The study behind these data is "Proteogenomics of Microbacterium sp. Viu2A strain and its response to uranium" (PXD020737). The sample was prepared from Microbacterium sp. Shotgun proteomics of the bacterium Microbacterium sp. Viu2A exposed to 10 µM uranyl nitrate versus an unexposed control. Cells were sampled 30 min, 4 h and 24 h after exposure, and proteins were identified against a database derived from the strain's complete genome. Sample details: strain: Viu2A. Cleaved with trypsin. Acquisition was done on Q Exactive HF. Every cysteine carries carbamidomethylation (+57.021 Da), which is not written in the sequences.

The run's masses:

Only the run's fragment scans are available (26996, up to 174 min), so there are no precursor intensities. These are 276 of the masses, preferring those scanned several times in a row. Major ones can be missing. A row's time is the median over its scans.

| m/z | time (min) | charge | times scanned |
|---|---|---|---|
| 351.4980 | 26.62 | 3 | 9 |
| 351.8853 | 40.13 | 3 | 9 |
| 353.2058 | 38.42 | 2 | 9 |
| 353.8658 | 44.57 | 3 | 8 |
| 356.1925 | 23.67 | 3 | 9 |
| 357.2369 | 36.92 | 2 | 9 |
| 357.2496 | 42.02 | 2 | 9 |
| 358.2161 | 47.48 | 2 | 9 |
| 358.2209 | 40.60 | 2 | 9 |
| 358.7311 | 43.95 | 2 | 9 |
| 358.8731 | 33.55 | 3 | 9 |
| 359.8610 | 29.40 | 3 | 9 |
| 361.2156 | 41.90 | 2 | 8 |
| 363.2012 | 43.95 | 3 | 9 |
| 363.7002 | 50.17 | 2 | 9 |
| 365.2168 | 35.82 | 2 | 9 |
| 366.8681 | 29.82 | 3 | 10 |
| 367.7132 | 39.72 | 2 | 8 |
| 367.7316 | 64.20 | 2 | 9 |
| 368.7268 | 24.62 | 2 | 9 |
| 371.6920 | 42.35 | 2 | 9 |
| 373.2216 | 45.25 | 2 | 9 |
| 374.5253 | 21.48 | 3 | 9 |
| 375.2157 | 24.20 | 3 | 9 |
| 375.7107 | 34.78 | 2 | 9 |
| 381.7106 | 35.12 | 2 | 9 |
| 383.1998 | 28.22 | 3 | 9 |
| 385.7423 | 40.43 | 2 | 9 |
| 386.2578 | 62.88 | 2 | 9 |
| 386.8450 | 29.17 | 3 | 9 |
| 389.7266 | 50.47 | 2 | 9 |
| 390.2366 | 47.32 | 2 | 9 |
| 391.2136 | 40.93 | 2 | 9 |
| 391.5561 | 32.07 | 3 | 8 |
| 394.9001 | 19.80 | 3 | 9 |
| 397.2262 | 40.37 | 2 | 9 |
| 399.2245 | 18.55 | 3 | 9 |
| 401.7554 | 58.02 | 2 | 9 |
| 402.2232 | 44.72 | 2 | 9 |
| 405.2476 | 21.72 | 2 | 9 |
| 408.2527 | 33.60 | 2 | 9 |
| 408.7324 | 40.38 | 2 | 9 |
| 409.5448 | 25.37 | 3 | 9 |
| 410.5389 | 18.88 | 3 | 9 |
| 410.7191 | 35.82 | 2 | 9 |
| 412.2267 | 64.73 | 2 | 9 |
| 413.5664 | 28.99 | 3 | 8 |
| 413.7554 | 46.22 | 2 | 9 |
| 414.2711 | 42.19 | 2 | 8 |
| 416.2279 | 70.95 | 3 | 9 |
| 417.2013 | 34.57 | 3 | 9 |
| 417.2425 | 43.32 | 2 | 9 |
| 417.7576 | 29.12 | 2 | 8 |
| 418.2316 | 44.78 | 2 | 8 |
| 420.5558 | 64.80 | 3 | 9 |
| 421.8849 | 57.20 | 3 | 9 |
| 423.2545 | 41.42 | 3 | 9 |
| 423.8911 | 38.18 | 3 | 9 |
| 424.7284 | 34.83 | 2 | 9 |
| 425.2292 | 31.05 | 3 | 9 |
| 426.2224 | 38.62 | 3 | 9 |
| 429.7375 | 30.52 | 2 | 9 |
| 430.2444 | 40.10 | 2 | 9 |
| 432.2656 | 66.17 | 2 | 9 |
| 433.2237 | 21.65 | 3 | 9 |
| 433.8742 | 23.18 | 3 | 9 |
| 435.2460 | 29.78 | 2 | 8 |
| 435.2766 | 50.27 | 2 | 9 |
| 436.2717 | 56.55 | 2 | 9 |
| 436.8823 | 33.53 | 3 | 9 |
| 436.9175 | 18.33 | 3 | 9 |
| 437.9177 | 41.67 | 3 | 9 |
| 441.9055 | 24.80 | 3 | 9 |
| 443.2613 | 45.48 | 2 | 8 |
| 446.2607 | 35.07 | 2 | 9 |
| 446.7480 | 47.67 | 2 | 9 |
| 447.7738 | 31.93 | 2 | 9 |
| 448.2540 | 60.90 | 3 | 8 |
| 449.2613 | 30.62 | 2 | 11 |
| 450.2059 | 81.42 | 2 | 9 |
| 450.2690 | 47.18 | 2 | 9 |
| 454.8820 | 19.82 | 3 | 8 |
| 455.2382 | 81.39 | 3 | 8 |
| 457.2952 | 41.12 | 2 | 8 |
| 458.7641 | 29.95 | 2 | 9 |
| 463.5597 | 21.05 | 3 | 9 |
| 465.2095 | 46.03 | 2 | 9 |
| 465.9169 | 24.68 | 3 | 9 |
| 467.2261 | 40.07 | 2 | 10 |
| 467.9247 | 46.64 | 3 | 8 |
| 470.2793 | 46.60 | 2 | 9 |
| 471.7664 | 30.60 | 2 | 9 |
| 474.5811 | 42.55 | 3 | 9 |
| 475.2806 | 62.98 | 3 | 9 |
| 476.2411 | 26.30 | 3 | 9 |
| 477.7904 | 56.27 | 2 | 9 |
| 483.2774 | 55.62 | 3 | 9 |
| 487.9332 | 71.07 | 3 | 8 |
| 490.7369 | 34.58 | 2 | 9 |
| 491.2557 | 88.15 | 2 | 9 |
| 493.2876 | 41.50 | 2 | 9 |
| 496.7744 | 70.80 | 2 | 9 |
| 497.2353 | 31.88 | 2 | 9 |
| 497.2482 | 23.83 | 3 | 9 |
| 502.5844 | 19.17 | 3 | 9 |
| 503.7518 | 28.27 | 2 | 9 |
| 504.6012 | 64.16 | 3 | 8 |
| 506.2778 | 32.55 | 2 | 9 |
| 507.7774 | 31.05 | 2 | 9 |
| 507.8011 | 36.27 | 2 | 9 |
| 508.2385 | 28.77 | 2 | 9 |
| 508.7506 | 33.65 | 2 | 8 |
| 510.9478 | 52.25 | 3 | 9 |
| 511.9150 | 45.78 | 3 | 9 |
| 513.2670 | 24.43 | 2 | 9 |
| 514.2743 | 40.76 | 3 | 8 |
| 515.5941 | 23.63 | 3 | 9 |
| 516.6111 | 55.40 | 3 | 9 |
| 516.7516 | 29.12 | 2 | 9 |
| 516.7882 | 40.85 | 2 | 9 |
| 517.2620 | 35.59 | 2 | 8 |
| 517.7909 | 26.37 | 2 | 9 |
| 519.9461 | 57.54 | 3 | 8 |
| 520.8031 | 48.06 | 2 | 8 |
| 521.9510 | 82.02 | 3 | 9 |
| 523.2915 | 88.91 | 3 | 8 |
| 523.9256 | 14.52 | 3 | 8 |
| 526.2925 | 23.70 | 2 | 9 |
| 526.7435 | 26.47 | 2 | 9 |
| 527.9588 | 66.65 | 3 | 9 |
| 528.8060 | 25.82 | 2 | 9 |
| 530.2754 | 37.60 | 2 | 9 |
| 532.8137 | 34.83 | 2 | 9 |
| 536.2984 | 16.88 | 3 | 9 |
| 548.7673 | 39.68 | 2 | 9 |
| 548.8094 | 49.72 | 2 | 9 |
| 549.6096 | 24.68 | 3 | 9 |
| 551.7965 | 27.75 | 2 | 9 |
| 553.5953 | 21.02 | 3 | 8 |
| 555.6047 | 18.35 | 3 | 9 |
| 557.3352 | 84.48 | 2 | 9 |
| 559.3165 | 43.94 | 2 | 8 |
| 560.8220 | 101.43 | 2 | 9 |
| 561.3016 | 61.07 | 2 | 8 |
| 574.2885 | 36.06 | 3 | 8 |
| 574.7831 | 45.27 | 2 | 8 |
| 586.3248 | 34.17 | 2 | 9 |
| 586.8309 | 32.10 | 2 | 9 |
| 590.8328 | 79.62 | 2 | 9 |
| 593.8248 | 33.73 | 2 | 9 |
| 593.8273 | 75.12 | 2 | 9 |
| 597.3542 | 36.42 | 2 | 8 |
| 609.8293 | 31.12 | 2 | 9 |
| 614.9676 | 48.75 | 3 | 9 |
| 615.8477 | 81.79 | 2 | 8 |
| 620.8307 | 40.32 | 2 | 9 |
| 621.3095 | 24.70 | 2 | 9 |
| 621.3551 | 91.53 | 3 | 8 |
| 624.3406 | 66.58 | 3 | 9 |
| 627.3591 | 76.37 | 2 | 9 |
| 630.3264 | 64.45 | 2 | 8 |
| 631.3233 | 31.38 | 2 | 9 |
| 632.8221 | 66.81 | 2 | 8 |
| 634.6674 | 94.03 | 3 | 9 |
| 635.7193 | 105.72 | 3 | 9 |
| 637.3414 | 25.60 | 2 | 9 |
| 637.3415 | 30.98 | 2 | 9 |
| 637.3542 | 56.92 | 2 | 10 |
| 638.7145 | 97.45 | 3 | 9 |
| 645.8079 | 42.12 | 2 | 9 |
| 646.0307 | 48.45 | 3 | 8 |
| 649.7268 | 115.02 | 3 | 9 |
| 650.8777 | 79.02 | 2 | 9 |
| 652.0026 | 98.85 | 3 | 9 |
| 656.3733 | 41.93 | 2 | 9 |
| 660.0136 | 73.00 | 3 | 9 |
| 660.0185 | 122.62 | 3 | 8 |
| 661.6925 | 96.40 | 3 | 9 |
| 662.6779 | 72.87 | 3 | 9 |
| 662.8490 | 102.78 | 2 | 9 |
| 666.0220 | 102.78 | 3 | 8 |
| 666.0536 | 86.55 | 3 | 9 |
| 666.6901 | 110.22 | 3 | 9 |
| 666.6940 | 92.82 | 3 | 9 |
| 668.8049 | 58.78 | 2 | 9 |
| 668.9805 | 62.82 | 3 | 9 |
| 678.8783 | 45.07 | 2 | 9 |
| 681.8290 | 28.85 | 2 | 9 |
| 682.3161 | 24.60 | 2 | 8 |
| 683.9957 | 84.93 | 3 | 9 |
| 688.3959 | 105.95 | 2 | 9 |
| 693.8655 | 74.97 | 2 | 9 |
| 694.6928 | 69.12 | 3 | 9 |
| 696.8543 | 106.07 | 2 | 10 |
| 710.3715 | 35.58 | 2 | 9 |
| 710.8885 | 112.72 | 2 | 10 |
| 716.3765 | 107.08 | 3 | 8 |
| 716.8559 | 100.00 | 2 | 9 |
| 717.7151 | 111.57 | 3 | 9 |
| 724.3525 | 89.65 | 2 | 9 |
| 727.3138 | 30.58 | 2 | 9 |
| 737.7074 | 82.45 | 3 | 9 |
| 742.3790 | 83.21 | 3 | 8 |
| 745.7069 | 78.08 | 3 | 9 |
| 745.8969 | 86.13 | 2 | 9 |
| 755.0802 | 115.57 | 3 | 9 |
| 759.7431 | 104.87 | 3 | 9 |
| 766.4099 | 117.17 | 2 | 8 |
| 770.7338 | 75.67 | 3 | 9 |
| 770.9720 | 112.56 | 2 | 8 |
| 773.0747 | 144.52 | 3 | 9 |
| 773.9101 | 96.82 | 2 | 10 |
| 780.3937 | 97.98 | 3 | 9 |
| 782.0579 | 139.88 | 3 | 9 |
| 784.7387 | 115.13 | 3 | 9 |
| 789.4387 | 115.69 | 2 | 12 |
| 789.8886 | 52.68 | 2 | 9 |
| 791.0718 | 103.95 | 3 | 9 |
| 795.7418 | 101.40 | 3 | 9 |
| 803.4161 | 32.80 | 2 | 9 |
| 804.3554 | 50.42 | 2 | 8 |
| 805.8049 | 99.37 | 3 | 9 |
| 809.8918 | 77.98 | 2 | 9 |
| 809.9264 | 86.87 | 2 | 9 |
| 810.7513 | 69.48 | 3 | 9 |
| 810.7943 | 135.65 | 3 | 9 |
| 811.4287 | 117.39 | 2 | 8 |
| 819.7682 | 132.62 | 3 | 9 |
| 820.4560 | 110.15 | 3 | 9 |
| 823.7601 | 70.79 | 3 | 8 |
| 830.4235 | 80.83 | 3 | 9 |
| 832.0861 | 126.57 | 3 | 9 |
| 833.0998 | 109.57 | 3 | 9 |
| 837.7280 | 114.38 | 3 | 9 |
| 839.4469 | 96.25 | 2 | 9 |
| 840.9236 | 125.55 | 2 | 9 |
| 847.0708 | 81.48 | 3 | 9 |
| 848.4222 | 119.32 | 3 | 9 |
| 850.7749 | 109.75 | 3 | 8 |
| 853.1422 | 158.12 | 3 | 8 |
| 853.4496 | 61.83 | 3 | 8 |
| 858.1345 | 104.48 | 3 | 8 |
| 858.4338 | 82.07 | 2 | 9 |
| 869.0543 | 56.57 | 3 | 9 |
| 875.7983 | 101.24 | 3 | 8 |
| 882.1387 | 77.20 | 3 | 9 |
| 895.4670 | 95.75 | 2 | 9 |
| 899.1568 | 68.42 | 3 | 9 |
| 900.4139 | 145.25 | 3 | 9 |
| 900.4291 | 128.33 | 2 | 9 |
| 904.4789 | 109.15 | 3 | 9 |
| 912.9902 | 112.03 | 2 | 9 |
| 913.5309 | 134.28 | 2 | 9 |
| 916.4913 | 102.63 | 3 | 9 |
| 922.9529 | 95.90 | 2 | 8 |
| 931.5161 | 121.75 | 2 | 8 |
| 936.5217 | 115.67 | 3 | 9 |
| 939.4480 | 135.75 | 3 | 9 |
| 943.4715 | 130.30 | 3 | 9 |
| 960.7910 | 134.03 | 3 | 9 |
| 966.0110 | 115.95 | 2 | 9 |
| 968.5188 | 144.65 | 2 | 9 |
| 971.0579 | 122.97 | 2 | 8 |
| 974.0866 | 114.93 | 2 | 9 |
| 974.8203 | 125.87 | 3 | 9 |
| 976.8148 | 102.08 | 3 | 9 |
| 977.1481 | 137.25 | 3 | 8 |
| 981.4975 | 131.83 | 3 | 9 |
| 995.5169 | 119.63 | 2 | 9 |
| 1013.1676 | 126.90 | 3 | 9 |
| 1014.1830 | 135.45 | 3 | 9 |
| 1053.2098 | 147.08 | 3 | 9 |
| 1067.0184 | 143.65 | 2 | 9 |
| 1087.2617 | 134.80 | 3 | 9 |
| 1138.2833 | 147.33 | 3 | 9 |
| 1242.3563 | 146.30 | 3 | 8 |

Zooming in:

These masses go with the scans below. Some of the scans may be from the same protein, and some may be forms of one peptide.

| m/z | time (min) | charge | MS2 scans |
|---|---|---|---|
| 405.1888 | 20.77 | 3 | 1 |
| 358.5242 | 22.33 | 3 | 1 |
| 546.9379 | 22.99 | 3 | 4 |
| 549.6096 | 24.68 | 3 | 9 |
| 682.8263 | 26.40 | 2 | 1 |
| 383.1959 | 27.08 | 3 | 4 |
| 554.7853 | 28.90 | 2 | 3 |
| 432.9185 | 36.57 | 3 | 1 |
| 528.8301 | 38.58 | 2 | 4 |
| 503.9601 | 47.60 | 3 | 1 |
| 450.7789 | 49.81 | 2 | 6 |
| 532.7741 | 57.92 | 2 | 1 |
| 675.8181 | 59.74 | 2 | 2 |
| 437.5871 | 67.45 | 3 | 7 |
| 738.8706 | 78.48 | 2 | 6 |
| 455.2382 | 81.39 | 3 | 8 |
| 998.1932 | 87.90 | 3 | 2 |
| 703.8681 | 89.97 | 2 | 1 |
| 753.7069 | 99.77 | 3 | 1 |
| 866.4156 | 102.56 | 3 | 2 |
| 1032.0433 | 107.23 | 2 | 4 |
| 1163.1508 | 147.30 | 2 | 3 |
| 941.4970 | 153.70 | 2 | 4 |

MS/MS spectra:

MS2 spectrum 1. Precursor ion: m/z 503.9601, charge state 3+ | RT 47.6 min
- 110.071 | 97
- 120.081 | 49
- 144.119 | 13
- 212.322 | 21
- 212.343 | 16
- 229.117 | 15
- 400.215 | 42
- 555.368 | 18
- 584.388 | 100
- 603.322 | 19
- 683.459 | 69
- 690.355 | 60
Potential peptides: {"GRFIESHVLARPK": "90%"}
Identified fragments:
Imm-H	110.071
Imm-F	120.081
y5	584.388
b5	603.322
y6	683.459
b6	690.355

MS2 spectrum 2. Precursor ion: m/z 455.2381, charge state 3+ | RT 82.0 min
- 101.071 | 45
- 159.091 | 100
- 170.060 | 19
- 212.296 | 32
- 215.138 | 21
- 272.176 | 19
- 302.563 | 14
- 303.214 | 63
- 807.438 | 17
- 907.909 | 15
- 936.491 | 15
Potential peptides: {"GAWLEFEIDKR": "90%"}
Identified fragments:
a2	101.071
Imm-W	159.091
y2	303.214
y6	807.438
y7	936.491

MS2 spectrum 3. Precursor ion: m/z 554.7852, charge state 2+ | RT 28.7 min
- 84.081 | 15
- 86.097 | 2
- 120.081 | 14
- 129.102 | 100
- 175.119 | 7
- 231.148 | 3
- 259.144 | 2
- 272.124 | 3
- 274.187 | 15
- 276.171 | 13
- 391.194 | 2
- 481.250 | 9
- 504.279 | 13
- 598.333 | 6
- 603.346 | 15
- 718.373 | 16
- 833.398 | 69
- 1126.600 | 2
Potential peptides: {"FKDDVTEVR": "99%"}
Identified fragments:
Imm-K-NH3	84.081
Imm-F	120.081
y1	175.119
b2-NH3	259.144
y2	274.187
b2	276.171
b3	391.194
y8^2	481.250
y4	504.279
y5	603.346
y6	718.373
y7	833.398

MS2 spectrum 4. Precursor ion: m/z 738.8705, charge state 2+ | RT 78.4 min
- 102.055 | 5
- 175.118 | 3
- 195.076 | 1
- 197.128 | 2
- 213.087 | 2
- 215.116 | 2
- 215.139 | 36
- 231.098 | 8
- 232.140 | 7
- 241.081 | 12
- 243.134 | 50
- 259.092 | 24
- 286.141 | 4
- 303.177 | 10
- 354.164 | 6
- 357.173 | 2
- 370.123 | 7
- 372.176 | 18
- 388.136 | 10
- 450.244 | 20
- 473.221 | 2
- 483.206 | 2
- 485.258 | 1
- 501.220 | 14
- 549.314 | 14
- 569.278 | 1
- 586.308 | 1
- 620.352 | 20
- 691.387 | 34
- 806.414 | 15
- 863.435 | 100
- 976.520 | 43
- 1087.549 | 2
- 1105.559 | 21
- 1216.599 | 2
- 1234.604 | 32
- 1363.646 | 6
Potential peptides: {"IEEELGDAAVFAGR": "99%"}
Identified fragments:
Imm-E	102.055
y1	175.118
y2-NH3	215.116
a2	215.139
EE-CO internal	231.098
y2	232.140
EE-H2O internal	241.081
b2	243.134
EE internal	259.092
LGD internal	286.141
y3	303.177
b3-H2O	354.164
EEE-H2O internal	370.123
b3	372.176
EEE internal	388.136
y4	450.244
a4	473.221
b4-H2O	483.206
b4	501.220
y5	549.314
y6	620.352
y7	691.387
y8	806.414
y9	863.435
y10	976.520
y11-H2O	1087.549
y11	1105.559
y12-H2O	1216.599
y12	1234.604
y13	1363.646

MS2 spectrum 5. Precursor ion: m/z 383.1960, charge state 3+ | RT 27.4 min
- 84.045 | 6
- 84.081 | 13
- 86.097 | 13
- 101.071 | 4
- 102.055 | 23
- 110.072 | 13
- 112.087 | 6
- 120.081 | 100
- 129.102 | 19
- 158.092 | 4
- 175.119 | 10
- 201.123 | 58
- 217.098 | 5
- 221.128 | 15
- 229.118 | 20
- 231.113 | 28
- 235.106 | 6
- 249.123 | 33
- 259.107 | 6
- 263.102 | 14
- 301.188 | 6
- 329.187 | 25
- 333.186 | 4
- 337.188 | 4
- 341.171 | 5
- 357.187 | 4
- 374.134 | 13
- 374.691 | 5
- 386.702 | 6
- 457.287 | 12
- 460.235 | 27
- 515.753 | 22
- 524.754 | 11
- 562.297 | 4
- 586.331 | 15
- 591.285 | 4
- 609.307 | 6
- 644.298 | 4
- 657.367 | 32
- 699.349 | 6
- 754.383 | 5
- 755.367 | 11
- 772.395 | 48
Potential peptides: {"VEFDAERGPK": "99%"}
Identified fragments:
Imm-E-H2O	84.045
Imm-K-NH3	84.081
Imm-E	102.055
Imm-R-NH3	112.087
Imm-F	120.081
y1-H2O	129.102
a2	201.123
b2	229.118
FD-CO internal	235.106
FD internal	263.102
y3	301.188
y6^2	329.187
AER internal	357.187
y7^2	386.702
y4	457.287
y8^2	460.235
y9-H2O^2	515.753
y9^2	524.754
y5	586.331
y6	657.367
y7-H2O	754.383
y7-NH3	755.367
y7	772.395

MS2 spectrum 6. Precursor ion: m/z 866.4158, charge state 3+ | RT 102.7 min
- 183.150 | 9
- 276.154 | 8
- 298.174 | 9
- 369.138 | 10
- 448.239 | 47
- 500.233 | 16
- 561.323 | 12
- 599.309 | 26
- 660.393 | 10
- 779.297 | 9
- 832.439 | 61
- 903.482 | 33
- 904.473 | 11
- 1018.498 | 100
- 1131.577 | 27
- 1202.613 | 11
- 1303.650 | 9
Potential peptides: {"SDSPLVGTGMEGYTAIDAGDVITAEK": "90%"}
Identified fragments:
y2	276.154
SPL internal	298.174
b4-H2O	369.138
y4	448.239
b5	500.233
y5	561.323
b6	599.309
y6	660.393
y8	832.439
y9	903.482
y10	1018.498
y11	1131.577
y12	1202.613
y13	1303.650

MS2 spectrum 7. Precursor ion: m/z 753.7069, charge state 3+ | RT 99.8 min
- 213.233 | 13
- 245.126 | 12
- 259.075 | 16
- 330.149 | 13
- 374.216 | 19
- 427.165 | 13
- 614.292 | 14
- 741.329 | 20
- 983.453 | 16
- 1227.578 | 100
Potential peptides: {"QM[+15.9949]VSVATSLVPFLEHDDAQR": "90%"}
Identified fragments:
y4^2	245.126
b2-NH3	259.075
y3	374.216
y10^2	614.292
y6	741.329
y8	983.453
y10	1227.578

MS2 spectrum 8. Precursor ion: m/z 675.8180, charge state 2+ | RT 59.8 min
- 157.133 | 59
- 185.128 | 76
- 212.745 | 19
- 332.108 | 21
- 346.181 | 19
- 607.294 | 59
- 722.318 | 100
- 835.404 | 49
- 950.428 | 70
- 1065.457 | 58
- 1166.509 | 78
Potential peptides: {"LATDDIDNFGNR": "99%"}
Identified fragments:
a2	157.133
b2	185.128
TDD internal	332.108
y3	346.181
y5	607.294
y6	722.318
y7	835.404
y8	950.428
y9	1065.457
y10	1166.509

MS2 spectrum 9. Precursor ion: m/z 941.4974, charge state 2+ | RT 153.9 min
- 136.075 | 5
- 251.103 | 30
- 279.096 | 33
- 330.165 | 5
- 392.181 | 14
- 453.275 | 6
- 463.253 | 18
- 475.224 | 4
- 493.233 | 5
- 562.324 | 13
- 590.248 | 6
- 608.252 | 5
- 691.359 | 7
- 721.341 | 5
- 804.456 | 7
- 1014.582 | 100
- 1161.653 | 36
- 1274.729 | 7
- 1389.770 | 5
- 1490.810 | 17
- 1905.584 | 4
Potential peptides: {"DYLTDLFPILEVGTSAK": "99%"}
Identified fragments:
Imm-Y	136.075
a2	251.103
b2	279.096
LTD internal	330.165
b3	392.181
PILE internal	453.275
y5	463.253
b4-H2O	475.224
b4	493.233
y6	562.324
b5-H2O	590.248
b5	608.252
y7	691.359
b6	721.341
y8	804.456
y10	1014.582
y11	1161.653
y12	1274.729
y13	1389.770
y14	1490.810

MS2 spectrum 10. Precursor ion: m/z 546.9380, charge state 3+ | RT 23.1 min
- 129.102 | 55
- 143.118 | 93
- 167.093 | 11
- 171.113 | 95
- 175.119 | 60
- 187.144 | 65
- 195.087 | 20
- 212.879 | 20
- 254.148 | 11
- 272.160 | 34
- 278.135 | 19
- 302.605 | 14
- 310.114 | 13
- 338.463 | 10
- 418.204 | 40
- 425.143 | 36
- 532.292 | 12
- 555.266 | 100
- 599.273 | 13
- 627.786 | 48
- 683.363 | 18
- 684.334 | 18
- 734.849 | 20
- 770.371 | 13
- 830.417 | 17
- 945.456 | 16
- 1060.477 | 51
Potential peptides: {"VATLGHDDFKHNER": "99%"}
Identified fragments:
a2	143.118
GH-CO internal	167.093
b2	171.113
y1	175.119
GH internal	195.087
b3-H2O	254.148
b3	272.160
y4^2	278.135
GHD internal	310.114
y3	418.204
GHDD internal	425.143
y4	555.266
y9^2	599.273
y10^2	627.786
y5	683.363
y11^2	684.334
y12^2	734.849
y13^2	770.371
y6	830.417
y7	945.456
y8	1060.477

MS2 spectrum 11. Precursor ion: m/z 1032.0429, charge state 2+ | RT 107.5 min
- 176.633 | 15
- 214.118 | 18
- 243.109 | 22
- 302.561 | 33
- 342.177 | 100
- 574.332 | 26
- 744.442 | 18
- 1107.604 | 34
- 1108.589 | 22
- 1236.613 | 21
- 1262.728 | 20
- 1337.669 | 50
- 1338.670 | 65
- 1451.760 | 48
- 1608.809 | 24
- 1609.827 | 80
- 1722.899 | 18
Potential peptides: {"VNQIGTLTETFDAVSLAQR": "90%"}
Identified fragments:
b2	214.118
NQ internal	243.109
b3	342.177
y5	574.332
y7	744.442
y11	1236.613
y12	1337.669
y12 isotope	1338.670
y15	1608.809

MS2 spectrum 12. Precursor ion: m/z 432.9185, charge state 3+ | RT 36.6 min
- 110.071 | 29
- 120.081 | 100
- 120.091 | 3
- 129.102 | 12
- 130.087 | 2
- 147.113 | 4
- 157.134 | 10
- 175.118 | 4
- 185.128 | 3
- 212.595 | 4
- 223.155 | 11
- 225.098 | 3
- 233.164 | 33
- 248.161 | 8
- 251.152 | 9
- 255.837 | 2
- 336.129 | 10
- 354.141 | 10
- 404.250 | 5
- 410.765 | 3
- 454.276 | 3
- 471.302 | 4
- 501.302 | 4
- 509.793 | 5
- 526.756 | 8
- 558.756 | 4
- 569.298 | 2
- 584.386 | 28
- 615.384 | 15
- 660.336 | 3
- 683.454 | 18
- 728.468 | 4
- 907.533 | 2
Potential peptides: {"FIESHVLARPK": "99%"}
Identified fragments:
Imm-H	110.071
Imm-F	120.081
y1-H2O	129.102
y1-NH3	130.087
y1	147.113
LA-CO internal	157.134
LA internal	185.128
SH internal	225.098
a2	233.164
ESH-H2O internal	336.129
ESH internal	354.141
y8^2	454.276
y4	471.302
y9-H2O^2	509.793
y5	584.386
y6	683.454

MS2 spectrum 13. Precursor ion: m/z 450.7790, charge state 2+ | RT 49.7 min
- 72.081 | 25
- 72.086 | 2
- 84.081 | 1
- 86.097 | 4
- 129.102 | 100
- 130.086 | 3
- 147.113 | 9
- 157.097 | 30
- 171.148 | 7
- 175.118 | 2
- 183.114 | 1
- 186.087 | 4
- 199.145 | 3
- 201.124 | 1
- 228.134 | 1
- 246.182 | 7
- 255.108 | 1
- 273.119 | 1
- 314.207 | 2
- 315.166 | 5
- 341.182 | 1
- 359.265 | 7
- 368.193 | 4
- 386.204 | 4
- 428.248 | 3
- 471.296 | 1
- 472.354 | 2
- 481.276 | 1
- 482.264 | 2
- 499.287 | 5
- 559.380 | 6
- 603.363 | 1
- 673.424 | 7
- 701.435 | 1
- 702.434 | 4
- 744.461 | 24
Potential peptides: {"GVANSLLVK": "99%"}
Identified fragments:
Imm-V	72.081
Imm-K-NH3	84.081
Imm-L/I	86.097
a2	129.102
y1-NH3	130.086
y1	147.113
b2	157.097
SL-H2O internal	183.114
AN internal	186.087
SL internal	201.124
b3	228.134
y2	246.182
ANS-H2O internal	255.108
ANS internal	273.119
SLL internal	314.207
NSL internal	315.166
y3	359.265
ANSL internal	386.204
NSLL internal	428.248
y4	472.354
y5	559.380
y6	673.424
y7	744.461

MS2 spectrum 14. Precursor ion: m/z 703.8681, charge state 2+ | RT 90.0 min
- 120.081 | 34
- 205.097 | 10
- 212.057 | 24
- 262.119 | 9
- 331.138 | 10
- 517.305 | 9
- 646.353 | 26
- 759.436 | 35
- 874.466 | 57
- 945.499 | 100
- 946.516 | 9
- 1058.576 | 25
Potential peptides: {"FGGSLADLEAVTAR": "99%"}
Identified fragments:
Imm-F	120.081
b2	205.097
b3	262.119
b4-H2O	331.138
y5	517.305
y6	646.353
y7	759.436
y8	874.466
y9	945.499
y10	1058.576

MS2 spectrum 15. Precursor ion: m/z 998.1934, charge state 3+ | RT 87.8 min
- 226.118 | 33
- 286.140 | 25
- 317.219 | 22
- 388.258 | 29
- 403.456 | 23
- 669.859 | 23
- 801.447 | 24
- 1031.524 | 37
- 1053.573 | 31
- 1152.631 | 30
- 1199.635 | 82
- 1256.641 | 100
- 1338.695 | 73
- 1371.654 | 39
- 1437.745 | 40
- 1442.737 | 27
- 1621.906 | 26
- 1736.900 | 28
Potential peptides: {"VVVNAGERVEVGEVIADGPATENGELALGK": "90%"}
Identified fragments:
GPA internal	226.118
EVG internal	286.140
y3	317.219
y4	388.258
b13^2	669.859
y8	801.447
y10	1031.524
b10	1053.573
b11	1152.631
y12	1199.635
y13	1256.641
b13	1338.695
y14	1371.654
b14	1437.745
y15	1442.737
b16	1621.906
b17	1736.900

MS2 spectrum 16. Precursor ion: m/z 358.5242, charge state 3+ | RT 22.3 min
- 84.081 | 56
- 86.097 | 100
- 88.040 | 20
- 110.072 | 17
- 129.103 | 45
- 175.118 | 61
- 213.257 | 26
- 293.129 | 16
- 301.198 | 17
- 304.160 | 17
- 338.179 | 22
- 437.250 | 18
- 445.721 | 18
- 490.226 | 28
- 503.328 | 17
Potential peptides: {"KLNIDGEER": "90%"}
Identified fragments:
Imm-K-NH3	84.081
Imm-L/I	86.097
Imm-D	88.040
y1	175.118
y2	304.160
y4	490.226

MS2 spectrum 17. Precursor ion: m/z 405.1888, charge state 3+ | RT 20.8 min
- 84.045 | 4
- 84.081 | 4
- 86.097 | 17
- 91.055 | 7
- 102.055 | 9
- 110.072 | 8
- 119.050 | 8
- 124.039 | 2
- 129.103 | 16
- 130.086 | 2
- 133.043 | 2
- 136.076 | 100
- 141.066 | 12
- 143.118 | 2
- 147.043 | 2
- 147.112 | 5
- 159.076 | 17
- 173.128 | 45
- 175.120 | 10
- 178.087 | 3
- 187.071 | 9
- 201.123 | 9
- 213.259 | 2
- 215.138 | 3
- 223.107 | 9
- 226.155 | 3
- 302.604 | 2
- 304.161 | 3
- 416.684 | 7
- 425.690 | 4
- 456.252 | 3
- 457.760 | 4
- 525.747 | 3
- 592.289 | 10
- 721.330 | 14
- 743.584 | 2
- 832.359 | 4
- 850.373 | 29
Potential peptides: {"YSIEECKER": "99%"}
Identified fragments:
Imm-E-H2O	84.045
Imm-K-NH3	84.081
Imm-L/I	86.097
Imm-E	102.055
Imm-C(cam)	133.043
Imm-Y	136.076
SI-CO internal	173.128
y1	175.120
SI internal	201.123
a2	223.107
y2	304.161
y6-H2O^2	416.684
y6^2	425.690
y8^2	525.747
y4	592.289
y5	721.330
y6-H2O	832.359
y6	850.373

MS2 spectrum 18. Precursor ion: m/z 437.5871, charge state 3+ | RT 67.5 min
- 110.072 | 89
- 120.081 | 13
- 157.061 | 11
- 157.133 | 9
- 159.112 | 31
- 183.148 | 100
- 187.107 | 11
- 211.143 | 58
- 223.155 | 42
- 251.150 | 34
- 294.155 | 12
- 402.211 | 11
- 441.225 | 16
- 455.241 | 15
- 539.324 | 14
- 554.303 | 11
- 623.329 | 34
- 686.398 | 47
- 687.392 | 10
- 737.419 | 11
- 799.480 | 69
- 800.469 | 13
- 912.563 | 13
Potential peptides: {"VSDPIIFGHVVK": "90%"}
Identified fragments:
Imm-H	110.072
Imm-F	120.081
a2	159.112
PI-CO internal	183.148
b2	187.107
PI internal	211.143
GHV internal	294.155
FGHV internal	441.225
IFGH internal	455.241
y5	539.324
y6	686.398
y7	799.480
y8	912.563

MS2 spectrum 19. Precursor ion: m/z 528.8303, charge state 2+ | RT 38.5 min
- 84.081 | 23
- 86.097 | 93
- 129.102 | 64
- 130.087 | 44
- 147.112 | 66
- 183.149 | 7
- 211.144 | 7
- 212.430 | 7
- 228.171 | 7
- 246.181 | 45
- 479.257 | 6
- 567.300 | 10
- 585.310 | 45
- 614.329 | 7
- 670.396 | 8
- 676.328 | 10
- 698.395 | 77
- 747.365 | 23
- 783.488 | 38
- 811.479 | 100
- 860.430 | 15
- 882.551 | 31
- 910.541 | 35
Potential peptides: {"RGVANSLLVK": "90%"}
Identified fragments:
Imm-K-NH3	84.081
Imm-L/I	86.097
y1-H2O	129.102
y1-NH3	130.087
y1	147.112
y2-H2O	228.171
y2	246.181
b6-H2O	567.300
b6	585.310
a7	670.396
b7	698.395
a8	783.488
b8	811.479
a9	882.551
b9	910.541

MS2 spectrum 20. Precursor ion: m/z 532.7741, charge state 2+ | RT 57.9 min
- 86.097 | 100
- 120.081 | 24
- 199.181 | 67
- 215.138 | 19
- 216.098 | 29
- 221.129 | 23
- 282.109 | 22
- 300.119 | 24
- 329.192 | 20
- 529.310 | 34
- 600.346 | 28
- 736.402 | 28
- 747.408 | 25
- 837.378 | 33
Potential peptides: {"DTTFASIPGR": "90%"}
Identified fragments:
Imm-L/I	86.097
Imm-F	120.081
b3-H2O	300.119
y3	329.192
y5	529.310
y6	600.346
y7	747.408

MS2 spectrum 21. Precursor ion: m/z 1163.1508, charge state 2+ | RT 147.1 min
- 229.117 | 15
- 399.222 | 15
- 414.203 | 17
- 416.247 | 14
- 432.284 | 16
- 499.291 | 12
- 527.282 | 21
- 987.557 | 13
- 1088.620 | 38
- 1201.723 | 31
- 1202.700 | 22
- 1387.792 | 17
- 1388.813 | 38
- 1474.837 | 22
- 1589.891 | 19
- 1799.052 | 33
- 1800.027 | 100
Potential peptides: {"LGLDQPLNSSVLTVEDIVATIK": "90%"}
Identified fragments:
LD internal	229.117
b4	399.222
y4	432.284
a5	499.291
b5	527.282
y9	987.557
y10	1088.620
y11	1201.723
y13	1387.792
y14	1474.837
y17	1799.052

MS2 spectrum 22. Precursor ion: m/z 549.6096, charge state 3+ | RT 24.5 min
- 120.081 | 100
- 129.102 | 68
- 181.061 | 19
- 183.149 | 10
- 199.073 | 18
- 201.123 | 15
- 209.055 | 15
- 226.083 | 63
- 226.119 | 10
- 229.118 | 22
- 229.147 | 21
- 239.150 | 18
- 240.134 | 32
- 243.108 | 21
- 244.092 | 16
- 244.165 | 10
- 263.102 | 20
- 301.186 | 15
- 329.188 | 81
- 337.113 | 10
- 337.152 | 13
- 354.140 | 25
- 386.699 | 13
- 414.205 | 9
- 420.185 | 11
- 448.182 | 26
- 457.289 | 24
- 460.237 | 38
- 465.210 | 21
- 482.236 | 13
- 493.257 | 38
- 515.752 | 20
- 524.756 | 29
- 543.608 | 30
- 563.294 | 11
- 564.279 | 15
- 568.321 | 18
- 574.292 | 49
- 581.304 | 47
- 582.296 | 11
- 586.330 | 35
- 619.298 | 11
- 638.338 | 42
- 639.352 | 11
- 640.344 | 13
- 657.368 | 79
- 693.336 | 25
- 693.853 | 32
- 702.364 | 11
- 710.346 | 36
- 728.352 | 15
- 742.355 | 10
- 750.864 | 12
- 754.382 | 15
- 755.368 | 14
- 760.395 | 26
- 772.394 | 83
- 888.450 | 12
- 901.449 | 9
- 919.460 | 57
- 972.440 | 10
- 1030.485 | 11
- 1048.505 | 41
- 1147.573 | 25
Compared with scan 5, this peptide measures about 499.24 Da heavier. The peaks in common include that scan's y4, y5, y6, y6^2, y7, y7^2, y8^2 and y9^2. Moved by the same mass: scan 5's b2 to 728.352 (b6 here).
Potential peptides: {"ENQKVEFDAERGPK": "99%"}
Identified fragments:
Imm-F	120.081
y1-H2O	129.102
VE-CO internal	201.123
b2-H2O	226.083
VE internal	229.118
y4^2	229.147
NQ internal	243.108
b2	244.092
y2	244.165
FD internal	263.102
y3	301.186
y6^2	329.188
b3-H2O	354.140
y7^2	386.699
y4	457.289
y8^2	460.237
b4-H2O	482.236
y9-H2O^2	515.752
y9^2	524.756
p-H2O^3	543.608
y5-H2O	568.321
y10^2	574.292
b5-H2O	581.304
y5	586.330
y11^2	638.338
y6-H2O	639.352
y6-NH3	640.344
y6	657.368
y12-NH3^2	693.853
y12^2	702.364
b6-H2O	710.346
b6	728.352
b13^2	750.864
y7-H2O	754.382
y7-NH3	755.368
y7	772.394
y8-H2O	901.449
y8	919.460
b8-H2O	972.440
y9-H2O	1030.485
y9	1048.505
y10	1147.573

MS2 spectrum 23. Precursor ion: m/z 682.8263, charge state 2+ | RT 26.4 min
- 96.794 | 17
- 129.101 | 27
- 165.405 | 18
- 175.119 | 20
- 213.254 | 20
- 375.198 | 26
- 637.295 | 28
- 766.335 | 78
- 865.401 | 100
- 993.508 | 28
Relative to scan 22, the neutral mass is about 282.17 Da lighter. Shifted by that mass: that scan's y4 to 175.119 (y1 here), y6 to 375.198 (y3 here), y8 to 637.295 (y5 here), y9 to 766.335 (y6 here), y10 to 865.401 (y7 here).
Potential peptides: {"ENQKVEFDAER": "99%"}
Identified fragments:
y1	175.119
y3	375.198
y5	637.295
y6	766.335
y7	865.401
y8	993.508

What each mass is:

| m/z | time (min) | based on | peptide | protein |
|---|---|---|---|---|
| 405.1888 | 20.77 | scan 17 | YSIEECKER | rpoB |
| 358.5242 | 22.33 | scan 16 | KLNIDGEER | trxB |
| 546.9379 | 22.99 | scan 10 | VATLGHDDFKHNER | Isocitrate dehydrogenase [NADP] (A0A4Y4B897) |
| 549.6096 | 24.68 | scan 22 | ENQKVEFDAERGPK | Cold-shock protein (A0ACD4B760) |
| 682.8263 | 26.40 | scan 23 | ENQKVEFDAER | Cold-shock protein (A0ACD4B760) |
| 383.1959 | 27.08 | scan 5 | VEFDAERGPK | Cold-shock protein (A0ACD4B760) |
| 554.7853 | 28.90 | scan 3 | FKDDVTEVR | infB |
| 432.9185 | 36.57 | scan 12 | FIESHVLARPK | rpoB |
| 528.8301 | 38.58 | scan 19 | RGVANSLLVK | eno |
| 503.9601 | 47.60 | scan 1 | GRFIESHVLARPK | rpoB |
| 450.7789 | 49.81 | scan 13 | GVANSLLVK | eno |
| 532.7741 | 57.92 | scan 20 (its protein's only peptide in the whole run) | DTTFASIPGR | GntR family transcriptional regulator (A0AAD3X1N3) (rests on one peptide) |
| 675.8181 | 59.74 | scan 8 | LATDDIDNFGNR | rpoB |
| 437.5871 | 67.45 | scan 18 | VSDPIIFGHVVK | Isocitrate dehydrogenase [NADP] (A0A4Y4B897) |
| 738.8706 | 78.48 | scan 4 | IEEELGDAAVFAGR | eno |
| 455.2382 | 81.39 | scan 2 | GAWLEFEIDKR | rpoB |
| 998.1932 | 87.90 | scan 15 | VVVNAGERVEVGEVIADGPATENGELALGK | rpoB |
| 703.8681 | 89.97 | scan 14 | FGGSLADLEAVTAR | trpC1 |
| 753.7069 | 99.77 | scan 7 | QM[+15.9949]VSVATSLVPFLEHDDAQR | rpoB |
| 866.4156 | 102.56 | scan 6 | SDSPLVGTGMEGYTAIDAGDVITAEK | rpoB |
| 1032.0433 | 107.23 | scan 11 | VNQIGTLTETFDAVSLAQR | eno |
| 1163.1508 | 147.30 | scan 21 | LGLDQPLNSSVLTVEDIVATIK | rpoB |
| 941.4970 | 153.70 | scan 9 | DYLTDLFPILEVGTSAK | Isocitrate dehydrogenase [NADP] (A0A4Y4B897) |

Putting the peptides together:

- Scans 1, 2, 6, 7, 8, 12, 15, 17 and 21: 9 peptides of DNA-directed RNA polymerase subunit beta (rpoB, A0AAD3X169, Microbacterium maritypicum). These scans cover residues 105-113, 197-207, 308-329, 355-366, 542-554, 577-596, 613-638 and 680-709 of its 1167 residues.
- Scans 4, 11, 13 and 19: 4 peptides of Phosphopyruvate hydratase (eno, A0ACD4B373, Microbacterium maritypicum). These scans cover residues 326-354 and 405-418 of its 426 residues.
- Scans 5, 22 and 23: 3 peptides of Cold-shock protein (NMQ05_01590, A0ACD4B760, Microbacterium maritypicum). These scans cover residues 44-57 of its 67 residues.
- Scans 9, 10 and 18: 3 peptides of Isocitrate dehydrogenase [NADP] (MLI01_13220, A0A4Y4B897, Microbacterium maritypicum). These scans cover residues 173-186, 261-272 and 546-562 of its 739 residues.